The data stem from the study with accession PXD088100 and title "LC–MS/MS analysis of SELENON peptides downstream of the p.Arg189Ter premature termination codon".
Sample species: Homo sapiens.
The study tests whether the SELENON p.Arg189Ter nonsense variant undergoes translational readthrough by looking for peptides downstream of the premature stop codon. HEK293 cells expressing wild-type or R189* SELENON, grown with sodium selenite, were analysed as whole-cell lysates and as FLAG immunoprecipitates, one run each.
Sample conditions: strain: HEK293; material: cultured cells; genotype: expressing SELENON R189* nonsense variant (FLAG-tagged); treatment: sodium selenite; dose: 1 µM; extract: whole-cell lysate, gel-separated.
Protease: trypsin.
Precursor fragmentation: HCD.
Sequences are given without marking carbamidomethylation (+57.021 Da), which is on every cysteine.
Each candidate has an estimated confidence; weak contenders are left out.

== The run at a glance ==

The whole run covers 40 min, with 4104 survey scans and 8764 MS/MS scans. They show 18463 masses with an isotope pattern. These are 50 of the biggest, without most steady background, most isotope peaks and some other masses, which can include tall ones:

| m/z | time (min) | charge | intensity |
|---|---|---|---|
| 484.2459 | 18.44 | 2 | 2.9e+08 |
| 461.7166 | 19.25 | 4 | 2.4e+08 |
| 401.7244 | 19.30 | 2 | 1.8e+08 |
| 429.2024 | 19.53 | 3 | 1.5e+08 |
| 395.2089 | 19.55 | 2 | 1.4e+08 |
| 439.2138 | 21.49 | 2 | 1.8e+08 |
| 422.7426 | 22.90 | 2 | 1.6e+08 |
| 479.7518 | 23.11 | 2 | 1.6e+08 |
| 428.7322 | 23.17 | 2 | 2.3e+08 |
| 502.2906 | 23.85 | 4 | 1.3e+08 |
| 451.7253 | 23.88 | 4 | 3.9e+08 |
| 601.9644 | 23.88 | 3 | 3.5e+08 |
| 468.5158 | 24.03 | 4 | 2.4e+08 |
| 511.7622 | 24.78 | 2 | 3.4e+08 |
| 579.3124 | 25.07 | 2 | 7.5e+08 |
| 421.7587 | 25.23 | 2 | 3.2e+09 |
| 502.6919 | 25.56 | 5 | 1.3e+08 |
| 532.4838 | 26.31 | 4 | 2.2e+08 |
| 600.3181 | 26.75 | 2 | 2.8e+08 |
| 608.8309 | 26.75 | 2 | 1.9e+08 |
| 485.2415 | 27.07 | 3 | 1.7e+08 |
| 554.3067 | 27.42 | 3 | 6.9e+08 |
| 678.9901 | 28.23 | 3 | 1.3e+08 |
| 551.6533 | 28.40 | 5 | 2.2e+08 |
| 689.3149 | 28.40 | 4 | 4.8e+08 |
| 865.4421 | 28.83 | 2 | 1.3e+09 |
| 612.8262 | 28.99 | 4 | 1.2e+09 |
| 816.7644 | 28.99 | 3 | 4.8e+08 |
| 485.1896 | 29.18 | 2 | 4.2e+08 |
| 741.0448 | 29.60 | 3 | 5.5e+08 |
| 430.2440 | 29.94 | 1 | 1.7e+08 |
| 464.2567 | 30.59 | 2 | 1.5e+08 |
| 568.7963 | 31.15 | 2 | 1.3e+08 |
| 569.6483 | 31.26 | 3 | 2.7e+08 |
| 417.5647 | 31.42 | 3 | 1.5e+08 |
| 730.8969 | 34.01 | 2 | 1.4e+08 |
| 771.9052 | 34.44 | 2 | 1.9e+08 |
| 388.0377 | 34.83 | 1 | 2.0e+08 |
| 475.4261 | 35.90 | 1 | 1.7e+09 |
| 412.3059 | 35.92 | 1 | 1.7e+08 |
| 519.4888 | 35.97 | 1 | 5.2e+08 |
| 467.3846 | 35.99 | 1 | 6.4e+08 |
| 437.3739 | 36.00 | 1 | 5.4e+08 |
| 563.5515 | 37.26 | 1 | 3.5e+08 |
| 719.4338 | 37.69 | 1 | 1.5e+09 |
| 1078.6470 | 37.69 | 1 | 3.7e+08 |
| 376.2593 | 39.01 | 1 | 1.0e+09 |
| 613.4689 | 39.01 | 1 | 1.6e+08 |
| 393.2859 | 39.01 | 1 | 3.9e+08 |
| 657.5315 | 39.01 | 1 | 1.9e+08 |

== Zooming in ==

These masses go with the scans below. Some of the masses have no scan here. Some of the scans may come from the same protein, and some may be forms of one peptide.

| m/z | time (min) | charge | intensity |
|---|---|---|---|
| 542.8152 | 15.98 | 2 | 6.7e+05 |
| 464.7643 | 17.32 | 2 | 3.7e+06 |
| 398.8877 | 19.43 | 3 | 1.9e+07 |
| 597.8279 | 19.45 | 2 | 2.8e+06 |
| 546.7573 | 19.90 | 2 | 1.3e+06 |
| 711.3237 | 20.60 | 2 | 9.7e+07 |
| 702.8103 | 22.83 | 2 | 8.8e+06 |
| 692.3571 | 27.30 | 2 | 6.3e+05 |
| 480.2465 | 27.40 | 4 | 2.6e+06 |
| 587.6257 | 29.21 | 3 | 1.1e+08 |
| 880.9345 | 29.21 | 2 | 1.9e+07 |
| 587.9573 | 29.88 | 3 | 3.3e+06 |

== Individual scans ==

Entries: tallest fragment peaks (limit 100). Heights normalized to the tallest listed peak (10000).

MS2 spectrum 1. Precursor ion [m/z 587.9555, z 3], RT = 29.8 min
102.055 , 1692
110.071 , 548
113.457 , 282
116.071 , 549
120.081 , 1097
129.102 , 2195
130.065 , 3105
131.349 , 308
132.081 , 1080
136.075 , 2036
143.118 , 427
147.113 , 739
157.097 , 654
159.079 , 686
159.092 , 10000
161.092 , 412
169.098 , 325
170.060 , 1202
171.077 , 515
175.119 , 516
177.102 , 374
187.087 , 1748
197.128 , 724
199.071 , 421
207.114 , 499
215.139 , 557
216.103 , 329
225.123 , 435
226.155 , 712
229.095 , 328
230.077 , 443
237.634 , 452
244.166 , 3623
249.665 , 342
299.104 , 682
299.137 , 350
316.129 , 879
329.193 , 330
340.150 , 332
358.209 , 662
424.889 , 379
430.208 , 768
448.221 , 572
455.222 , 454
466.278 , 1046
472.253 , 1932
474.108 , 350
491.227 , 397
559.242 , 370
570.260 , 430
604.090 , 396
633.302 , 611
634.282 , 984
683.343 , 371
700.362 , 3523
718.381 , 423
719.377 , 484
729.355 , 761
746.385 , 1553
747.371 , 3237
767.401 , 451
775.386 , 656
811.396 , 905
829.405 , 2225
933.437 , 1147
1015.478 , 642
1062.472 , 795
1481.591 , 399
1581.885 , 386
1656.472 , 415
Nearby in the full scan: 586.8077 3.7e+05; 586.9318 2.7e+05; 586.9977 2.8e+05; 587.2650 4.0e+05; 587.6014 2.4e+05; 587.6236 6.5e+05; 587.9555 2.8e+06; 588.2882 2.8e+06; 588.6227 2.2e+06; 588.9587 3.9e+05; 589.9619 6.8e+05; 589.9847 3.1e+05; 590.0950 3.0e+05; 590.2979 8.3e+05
Annotation: W immonium = 159.092 | y2+ = 244.166 | y6+ = 700.362 | b7+ = 747.371 | y7+ = 829.405 | y1-H2O+ = 129.102 | y4+ = 472.253 | E immonium = 102.055 | b8+ = 933.437 | F immonium = 120.081 | b6+ = 634.282 | y7-H2O+ = 811.396 | WE internal = 316.129 | b9+ = 1062.472 | b4-H2O+ = 430.208 | b7-H2O+ = 729.355 | y1+ = 147.113 | y2-H2O+ = 226.155 | y3+ = 358.209 | y8+ = 1015.478 | b4+ = 448.221 | a7+ = 719.377 | y4-NH3+ = 455.222 | DN internal = 230.077 | y5-NH3+ = 570.260 | y6-NH3+ = 683.343 | b5-H2O+ = 559.242 | b4-NH3++ = 216.103 | NN internal = 229.095 | b2-NH3+ = 169.098
ID: KGFN(deam)EGLWEIDNNPK, strong

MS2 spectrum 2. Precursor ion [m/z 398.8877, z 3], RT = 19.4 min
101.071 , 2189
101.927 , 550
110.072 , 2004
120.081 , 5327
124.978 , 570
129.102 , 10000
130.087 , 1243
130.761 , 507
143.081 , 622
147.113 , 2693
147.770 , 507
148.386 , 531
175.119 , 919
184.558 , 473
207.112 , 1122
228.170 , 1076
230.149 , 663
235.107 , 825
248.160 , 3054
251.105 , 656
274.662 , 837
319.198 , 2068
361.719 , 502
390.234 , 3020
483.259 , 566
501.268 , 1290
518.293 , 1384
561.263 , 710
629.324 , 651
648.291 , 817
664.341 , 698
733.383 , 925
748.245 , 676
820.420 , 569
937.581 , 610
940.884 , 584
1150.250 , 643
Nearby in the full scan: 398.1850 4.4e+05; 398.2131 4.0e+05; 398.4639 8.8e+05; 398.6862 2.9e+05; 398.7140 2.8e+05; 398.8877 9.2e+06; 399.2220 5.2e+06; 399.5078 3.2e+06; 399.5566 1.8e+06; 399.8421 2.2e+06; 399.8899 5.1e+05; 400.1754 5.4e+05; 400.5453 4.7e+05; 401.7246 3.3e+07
Annotation: y1-H2O+ = 129.102 | F immonium = 120.081 | y2+ = 248.160 | y4+ = 390.234 | y1+ = 147.113 | Q immonium = 101.071 | y3+ = 319.198 | y5+ = 518.293 | y5-NH3+ = 501.268 | y1-NH3+ = 130.087 | FS-CO internal = 207.112 | b2+ = 228.170 | y7+ = 733.383 | FS internal = 235.107 | y2-H2O+ = 230.149 | y6-NH3+ = 629.324 | AA internal = 143.081 | y8+ = 820.420
ID: VKFSSQQAATK, very strong

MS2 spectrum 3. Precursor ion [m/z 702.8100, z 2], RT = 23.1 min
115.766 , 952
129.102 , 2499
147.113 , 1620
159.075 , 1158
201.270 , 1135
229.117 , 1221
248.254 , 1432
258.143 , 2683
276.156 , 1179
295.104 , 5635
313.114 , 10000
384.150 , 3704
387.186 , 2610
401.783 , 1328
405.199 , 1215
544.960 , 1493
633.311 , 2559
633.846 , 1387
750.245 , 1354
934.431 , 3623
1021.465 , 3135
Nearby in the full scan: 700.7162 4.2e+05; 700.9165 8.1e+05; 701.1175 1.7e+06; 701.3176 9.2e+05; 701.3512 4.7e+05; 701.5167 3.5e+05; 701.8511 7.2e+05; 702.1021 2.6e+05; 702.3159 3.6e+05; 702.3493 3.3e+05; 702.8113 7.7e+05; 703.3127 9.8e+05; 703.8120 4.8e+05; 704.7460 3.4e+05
Annotation: b3+ = 313.114 | b3-H2O+ = 295.104 | b4+ = 384.150 | y8+ = 934.431 | y9+ = 1021.465 | y2-H2O+ = 258.143 | y3-H2O+ = 387.186 | y5+ = 633.311 | y1-H2O+ = 129.102 | y1+ = 147.113 | VE internal = 229.117 | y3+ = 405.199 | y2+ = 276.156 | AS internal = 159.075
ID: (pyro)-QSNASSDVEVEEK, very strong

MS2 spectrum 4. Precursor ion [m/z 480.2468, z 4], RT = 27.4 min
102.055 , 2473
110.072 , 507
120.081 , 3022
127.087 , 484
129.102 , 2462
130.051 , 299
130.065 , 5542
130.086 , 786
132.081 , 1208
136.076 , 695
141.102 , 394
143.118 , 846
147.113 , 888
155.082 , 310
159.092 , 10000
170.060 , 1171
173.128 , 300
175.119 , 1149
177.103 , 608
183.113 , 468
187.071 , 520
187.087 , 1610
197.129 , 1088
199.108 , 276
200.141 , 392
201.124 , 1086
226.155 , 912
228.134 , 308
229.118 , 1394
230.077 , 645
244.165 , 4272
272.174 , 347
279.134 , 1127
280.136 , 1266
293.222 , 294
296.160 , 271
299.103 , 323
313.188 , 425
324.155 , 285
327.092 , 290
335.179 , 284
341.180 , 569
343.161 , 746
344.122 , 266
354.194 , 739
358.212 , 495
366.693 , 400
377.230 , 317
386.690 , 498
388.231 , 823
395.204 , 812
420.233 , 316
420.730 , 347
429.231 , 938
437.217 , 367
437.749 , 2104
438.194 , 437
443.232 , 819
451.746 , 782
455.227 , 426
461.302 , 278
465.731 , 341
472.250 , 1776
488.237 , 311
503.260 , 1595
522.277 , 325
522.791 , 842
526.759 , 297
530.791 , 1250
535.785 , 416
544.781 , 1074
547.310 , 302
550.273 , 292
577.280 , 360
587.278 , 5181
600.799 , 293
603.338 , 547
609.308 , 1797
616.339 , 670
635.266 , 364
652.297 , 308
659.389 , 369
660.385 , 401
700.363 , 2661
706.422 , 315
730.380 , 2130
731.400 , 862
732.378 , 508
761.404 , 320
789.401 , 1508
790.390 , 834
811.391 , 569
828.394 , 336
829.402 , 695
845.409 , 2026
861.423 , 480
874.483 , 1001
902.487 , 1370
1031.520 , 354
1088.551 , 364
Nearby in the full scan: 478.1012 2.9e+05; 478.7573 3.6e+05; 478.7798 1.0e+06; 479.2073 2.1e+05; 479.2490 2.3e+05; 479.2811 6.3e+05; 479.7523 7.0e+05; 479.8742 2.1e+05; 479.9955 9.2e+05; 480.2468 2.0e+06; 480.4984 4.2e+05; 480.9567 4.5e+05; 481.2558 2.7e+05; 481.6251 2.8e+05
Annotation: W immonium = 159.092 | y5+ = 587.278 | y2+ = 244.165 | F immonium = 120.081 | y6+ = 700.363 | E immonium = 102.055 | y1-H2O+ = 129.102 | b10++ = 609.308 | y4+ = 472.250 | b7+ = 789.401 | ID internal = 229.118 | b8+ = 902.487 | ID-CO internal = 201.124 | b9++ = 544.781 | a8+ = 874.483 | y2-H2O+ = 226.155 | y1+ = 147.113 | b8-NH3++ = 443.232 | b7++ = 395.204 | y1-NH3+ = 130.086 | b8++ = 451.746 | IDN internal = 343.161 | y7+ = 829.402 | DN internal = 230.077 | y3-NH3+ = 341.180 | y7-H2O+ = 811.391 | b5+ = 603.338 | EG internal = 187.071 | b6+ = 732.378 | b7-NH3++ = 386.690 | y3+ = 358.212 | y4-NH3+ = 455.227 | b9-H2O++ = 535.785 | b6++ = 366.693 | b9+ = 1088.551 | b14-H2O++ = 828.394 | a7+ = 761.404 | b10-NH3++ = 600.799 | DNN internal = 344.122
ID: RKGFNEGLWEIDNNPK picked at isotope +1, very strong

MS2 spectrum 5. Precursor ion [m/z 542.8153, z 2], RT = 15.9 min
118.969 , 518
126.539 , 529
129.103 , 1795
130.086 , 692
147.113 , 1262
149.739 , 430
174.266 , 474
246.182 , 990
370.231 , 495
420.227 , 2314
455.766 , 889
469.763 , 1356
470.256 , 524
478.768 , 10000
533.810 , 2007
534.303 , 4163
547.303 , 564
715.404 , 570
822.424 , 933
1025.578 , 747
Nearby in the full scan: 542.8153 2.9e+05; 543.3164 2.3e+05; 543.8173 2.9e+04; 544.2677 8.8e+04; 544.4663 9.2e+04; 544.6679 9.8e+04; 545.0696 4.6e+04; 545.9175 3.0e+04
Annotation: precursor-NH3++ = 534.303 | b8++ = 420.227 | precursor-H2O++ = 533.810 | y1-H2O+ = 129.103 | b9++ = 469.763 | y1+ = 147.113 | y2+ = 246.182 | b8-NH3+ = 822.424 | y1-NH3+ = 130.086 | y7+ = 715.404 | b3+ = 370.231
ID: RGRPAATEVK, strong

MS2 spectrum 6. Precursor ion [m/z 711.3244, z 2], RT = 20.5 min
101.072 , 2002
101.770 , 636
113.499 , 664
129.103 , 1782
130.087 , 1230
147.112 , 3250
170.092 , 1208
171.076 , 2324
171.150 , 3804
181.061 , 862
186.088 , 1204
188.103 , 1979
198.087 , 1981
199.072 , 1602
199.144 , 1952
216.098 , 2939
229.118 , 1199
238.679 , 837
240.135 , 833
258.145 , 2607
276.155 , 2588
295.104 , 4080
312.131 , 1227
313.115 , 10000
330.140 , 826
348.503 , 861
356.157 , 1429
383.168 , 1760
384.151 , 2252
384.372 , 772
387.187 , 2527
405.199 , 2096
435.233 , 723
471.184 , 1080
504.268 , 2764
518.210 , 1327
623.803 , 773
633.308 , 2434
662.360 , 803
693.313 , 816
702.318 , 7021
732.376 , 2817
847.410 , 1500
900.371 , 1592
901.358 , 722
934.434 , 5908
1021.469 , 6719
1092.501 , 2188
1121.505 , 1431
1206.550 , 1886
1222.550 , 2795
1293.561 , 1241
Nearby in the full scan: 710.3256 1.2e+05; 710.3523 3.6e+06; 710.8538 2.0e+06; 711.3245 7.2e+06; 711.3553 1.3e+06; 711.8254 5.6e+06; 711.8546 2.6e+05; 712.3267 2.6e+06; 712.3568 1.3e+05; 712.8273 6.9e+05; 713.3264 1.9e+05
Compared with scan 3, this peptide measures about 17.03 Da heavier. The peaks in common include scan 3's y1+, y2+, y3+, y5+, y8+ and y9+. Moved by the same mass: that scan's b3+ to 330.140.
Annotation: b3-NH3+ = 313.115 | precursor-H2O++ = 702.318 | y9+ = 1021.469 | y8+ = 934.434 | y1+ = 147.112 | b2+ = 216.098 | y6+ = 732.376 | y4+ = 504.268 | y2-H2O+ = 258.145 | y2+ = 276.155 | y3-H2O+ = 387.187 | y5+ = 633.308 | b4-NH3+ = 384.151 | y10+ = 1092.501 | y3+ = 405.199 | a1+ = 101.072 | b2-H2O+ = 198.087 | a2+ = 188.103 | y11+ = 1206.550 | y1-H2O+ = 129.103 | b4-H2O+ = 383.168 | b2-NH3+ = 199.072 | b9-H2O+ = 900.371 | y7+ = 847.410 | y1-NH3+ = 130.087 | b3-H2O+ = 312.131 | NA internal = 186.088 | VE internal = 229.118 | b5-NH3+ = 471.184 | b3+ = 330.140 | b9-NH3+ = 901.358
ID: QSNASSDVEVEEK, very strong

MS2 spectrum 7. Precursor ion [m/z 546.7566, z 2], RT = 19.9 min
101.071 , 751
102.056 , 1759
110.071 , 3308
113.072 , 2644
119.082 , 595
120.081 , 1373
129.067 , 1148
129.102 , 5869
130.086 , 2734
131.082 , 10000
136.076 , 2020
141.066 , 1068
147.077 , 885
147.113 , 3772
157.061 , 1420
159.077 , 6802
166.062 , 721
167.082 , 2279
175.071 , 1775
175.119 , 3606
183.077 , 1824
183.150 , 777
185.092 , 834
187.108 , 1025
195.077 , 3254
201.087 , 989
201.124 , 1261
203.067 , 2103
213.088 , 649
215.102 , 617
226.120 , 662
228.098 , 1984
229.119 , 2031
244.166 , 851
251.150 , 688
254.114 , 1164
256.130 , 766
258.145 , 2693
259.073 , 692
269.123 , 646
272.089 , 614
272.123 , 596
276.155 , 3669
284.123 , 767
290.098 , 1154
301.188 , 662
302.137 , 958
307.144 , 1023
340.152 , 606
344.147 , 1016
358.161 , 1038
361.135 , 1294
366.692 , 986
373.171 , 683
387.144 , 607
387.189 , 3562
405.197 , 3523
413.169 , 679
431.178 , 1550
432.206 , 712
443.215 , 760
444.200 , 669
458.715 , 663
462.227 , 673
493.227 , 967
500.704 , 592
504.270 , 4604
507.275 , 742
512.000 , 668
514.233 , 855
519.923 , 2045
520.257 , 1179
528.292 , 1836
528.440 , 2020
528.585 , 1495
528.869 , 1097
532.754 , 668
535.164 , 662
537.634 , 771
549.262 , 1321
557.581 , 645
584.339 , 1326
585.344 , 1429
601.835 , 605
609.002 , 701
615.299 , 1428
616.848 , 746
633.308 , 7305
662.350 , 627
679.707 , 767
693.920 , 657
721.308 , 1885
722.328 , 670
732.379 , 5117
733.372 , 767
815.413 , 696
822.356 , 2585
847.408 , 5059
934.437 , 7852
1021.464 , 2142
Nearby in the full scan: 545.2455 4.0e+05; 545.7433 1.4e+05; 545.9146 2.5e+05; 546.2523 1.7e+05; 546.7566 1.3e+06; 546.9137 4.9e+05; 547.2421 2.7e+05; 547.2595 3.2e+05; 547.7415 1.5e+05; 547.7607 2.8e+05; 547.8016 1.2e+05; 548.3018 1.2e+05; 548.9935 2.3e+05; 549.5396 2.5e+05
Relative to scan 6, this peptide measures about 329.14 Da lighter. The peaks in common include scan 6's y2+, y3+, y4+, y5+, y6+, y7+, y8+ and y9+.
Annotation: a2+ = 131.082 | y8+ = 934.437 | y5+ = 633.308 | b2+ = 159.077 | y1-H2O+ = 129.102 | y6+ = 732.379 | y7+ = 847.408 | y4+ = 504.270 | y1+ = 147.113 | y2+ = 276.155 | y3-H2O+ = 387.189 | y3+ = 405.197 | y1-NH3+ = 130.086 | y2-H2O+ = 258.145 | y9+ = 1021.464 | SD internal = 203.067 | VE internal = 229.119 | b3-H2O+ = 228.098 | SS internal = 175.071 | E immonium = 102.056 | SDVE internal = 431.178 | y5-H2O+ = 615.299 | SS-H2O internal = 157.061 | b4+ = 361.135 | VE-CO internal = 201.124 | SSD internal = 290.098 | b2-H2O+ = 141.066 | EVE internal = 358.161 | DV-CO internal = 187.108 | DVE internal = 344.147 | y6++ = 366.692 | SDV internal = 302.137 | SS-CO internal = 147.077 | SDV-H2O internal = 284.123 | DVEV internal = 443.215 | y8-H2O++ = 458.715 | DV internal = 215.102 | SSD-H2O internal = 272.089 | EVE-H2O internal = 340.152
ID: ASSDVEVEEK, very strong

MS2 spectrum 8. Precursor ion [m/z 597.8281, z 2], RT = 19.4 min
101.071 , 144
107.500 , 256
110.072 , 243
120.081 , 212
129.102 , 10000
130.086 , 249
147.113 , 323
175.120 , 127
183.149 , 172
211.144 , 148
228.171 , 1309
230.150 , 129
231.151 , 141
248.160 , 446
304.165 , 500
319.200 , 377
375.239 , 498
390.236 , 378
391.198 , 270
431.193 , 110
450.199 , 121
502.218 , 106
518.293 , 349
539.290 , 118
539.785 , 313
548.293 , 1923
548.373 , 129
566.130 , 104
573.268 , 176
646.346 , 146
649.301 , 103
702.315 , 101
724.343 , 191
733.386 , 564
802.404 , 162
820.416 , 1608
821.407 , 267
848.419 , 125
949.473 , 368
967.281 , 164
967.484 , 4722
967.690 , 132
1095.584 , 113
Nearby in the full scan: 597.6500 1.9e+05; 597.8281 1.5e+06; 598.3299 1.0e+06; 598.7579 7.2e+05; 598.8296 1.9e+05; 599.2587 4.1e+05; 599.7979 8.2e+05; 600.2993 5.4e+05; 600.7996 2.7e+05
The same neutral mass as scan 2, in a different charge state and at about the same time. Recurring here: that scan's b2+, y1+, y2+, y3+, y4+, y5+, y7+ and y8+.
Annotation: y1-H2O+ = 129.102 | y9+ = 967.484 | y10++ = 548.293 | y8+ = 820.416 | b2+ = 228.171 | y7+ = 733.386 | b3+ = 375.239 | y2+ = 248.160 | y4+ = 390.236 | y3+ = 319.200 | y9-H2O+ = 949.473 | y5+ = 518.293 | y1+ = 147.113 | y10-NH3++ = 539.785 | y1-NH3+ = 130.086 | F immonium = 120.081 | y8-H2O+ = 802.404 | b2-NH3+ = 211.144 | y6+ = 646.346 | Q immonium = 101.071 | y2-H2O+ = 230.150 | FSSQ internal = 450.199 | y10-H2O++ = 539.290 | y10+ = 1095.584
ID: VKFSSQQAATK, very strong

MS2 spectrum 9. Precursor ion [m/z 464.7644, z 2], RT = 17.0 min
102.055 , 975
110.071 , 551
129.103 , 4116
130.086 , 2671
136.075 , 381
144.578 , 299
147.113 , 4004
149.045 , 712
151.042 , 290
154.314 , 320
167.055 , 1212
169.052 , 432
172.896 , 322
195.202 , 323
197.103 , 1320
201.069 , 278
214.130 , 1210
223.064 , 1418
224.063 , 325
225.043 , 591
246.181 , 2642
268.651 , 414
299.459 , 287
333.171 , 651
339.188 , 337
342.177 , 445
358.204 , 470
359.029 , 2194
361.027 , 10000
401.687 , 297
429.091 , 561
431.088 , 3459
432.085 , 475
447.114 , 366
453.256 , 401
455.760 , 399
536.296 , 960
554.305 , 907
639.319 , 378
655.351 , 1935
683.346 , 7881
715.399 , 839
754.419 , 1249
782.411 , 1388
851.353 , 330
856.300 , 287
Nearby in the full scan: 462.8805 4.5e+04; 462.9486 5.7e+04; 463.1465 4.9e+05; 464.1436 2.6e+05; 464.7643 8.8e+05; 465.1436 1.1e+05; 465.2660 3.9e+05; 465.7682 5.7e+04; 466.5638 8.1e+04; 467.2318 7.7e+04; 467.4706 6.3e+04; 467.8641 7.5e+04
Compared with scan 5, the neutral mass is about 156.10 Da lighter. Shared peaks include scan 5's y1+, y2+ and y7+. Moved by the same mass, divided by the ion's charge: scan 5's b3+ to 214.130 (b2+ here), b8++ to 342.177 (b7++ here).
Annotation: b7+ = 683.346 | y1-H2O+ = 129.103 | y1+ = 147.113 | y1-NH3+ = 130.086 | y2+ = 246.181 | a7+ = 655.351 | b8+ = 782.411 | b2-NH3+ = 197.103 | a8+ = 754.419 | b2+ = 214.130 | E immonium = 102.055 | b6-H2O+ = 536.296 | b6+ = 554.305 | y7+ = 715.399 | b7-H2O++ = 333.171 | y7++ = 358.204 | b7++ = 342.177 | b6-H2O++ = 268.651 | b5+ = 453.256 | precursor-H2O++ = 455.760
ID: GRPAATEVK, very strong

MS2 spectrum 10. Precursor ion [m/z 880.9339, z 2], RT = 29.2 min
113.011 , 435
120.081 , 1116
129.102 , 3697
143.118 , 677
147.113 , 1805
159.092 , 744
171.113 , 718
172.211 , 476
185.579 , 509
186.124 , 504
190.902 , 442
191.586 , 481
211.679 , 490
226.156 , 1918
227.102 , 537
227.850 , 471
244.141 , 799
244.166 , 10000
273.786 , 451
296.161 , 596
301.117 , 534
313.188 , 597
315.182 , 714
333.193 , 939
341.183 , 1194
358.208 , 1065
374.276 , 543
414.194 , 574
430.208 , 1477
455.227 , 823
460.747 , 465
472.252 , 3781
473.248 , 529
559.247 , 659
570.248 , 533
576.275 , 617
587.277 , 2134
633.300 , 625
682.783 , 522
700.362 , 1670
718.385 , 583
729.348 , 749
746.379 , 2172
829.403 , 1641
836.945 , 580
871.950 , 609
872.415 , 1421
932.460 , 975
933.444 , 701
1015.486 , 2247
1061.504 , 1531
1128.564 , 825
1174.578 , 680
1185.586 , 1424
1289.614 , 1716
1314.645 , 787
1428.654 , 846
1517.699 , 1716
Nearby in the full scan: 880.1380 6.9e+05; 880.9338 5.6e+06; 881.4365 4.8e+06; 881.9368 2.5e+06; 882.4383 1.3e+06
Compared with scan 1, the neutral mass is about 0.99 Da lighter. The peaks in common include scan 1's y1+, y2+, y3+, y4+, y6+, y7+ and y8+. Shifted by that mass: that scan's b6+ to 633.300, b7+ to 746.379, b8+ to 932.460, b9+ to 1061.504.
Annotation: y2+ = 244.166 | y4+ = 472.252 | y1-H2O+ = 129.102 | y8+ = 1015.486 | b7+ = 746.379 | y5+ = 587.277 | y2-H2O+ = 226.156 | y1+ = 147.113 | b11+ = 1289.614 | b13+ = 1517.699 | y6+ = 700.362 | y7+ = 829.403 | b9+ = 1061.504 | b4-NH3+ = 430.208 | y10+ = 1185.586 | precursor-NH3++ = 872.415 | y3-NH3+ = 341.183 | F immonium = 120.081 | y3+ = 358.208 | b8+ = 932.460 | b3+ = 333.193 | y9+ = 1128.564 | y4-NH3+ = 455.227 | y11+ = 1314.645 | b7-NH3+ = 729.348 | W immonium = 159.092 | GL internal = 171.113 | b3-H2O+ = 315.182 | b10+ = 1174.578 | GL-CO internal = 143.118 | b5-NH3+ = 559.247 | b6+ = 633.300 | b5+ = 576.275 | a7+ = 718.385 | y5-NH3+ = 570.248 | b2+ = 186.124
ID: KGFNEGLWEIDNNPK, very strong

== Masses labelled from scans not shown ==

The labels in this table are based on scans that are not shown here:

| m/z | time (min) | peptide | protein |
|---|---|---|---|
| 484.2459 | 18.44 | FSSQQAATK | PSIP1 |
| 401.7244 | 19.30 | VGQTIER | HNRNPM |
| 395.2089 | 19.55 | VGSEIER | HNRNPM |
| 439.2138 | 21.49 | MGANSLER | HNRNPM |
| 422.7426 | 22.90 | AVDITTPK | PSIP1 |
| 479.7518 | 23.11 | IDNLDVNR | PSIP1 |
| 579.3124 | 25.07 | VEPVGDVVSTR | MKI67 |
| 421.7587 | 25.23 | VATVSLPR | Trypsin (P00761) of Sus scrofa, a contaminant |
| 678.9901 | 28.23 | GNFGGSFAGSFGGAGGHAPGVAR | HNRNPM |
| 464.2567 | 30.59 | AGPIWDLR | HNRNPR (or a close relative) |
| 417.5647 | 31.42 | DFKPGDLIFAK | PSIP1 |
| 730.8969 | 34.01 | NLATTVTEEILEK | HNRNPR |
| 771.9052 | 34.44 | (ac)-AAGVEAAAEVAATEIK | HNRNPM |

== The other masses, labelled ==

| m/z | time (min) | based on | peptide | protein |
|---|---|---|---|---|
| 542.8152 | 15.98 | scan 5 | RGRPAATEVK | PSIP1 |
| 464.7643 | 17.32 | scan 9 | GRPAATEVK | PSIP1 |
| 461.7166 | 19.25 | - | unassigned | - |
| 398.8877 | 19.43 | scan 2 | VKFSSQQAATK | PSIP1 |
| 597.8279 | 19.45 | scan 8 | VKFSSQQAATK | PSIP1 |
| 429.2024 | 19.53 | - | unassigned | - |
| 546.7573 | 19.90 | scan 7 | ASSDVEVEEK | PSIP1 |
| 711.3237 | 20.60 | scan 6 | QSNASSDVEVEEK | PSIP1 |
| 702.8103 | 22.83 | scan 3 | (pyro)-QSNASSDVEVEEK | PSIP1 |
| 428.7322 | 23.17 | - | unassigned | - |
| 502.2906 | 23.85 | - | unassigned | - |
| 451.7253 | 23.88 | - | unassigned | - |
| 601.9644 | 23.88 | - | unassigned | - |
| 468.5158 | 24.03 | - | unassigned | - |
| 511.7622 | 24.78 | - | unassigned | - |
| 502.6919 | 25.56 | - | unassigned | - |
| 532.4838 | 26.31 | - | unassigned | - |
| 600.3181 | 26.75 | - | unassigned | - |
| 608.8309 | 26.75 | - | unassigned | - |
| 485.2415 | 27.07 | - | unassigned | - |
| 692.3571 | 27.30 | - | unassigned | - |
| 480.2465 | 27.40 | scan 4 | RKGFNEGLWEIDNNPK picked at isotope +1 | PSIP1 |
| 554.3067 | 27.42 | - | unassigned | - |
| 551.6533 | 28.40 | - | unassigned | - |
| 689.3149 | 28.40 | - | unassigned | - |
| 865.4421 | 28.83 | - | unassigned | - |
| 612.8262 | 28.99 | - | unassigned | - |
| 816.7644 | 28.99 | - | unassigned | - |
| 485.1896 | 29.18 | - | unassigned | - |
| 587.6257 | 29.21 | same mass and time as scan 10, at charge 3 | KGFNEGLWEIDNNPK | PSIP1 |
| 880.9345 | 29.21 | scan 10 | KGFNEGLWEIDNNPK | PSIP1 |
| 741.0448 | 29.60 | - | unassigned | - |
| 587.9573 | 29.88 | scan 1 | KGFN(deam)EGLWEIDNNPK | PSIP1 |
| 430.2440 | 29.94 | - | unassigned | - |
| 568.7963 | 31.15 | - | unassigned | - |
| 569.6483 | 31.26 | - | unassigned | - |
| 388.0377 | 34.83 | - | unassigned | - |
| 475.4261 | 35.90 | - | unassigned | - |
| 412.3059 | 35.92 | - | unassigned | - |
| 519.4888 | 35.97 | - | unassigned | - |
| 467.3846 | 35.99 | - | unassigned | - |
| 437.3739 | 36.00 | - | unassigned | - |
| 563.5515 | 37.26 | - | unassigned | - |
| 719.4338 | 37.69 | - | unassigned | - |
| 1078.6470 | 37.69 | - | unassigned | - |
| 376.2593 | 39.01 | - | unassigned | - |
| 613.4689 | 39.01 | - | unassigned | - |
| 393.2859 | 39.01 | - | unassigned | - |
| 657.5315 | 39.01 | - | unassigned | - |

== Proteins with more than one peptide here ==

- Scans 1, 2, 3, 4, 5, 6, 7, 8, 9 and 10: 7 peptides of PC4 and SFRS1-interacting protein (PSIP1, O75475). These scans cover residues 74-113 and 180-189 of its 530 residues.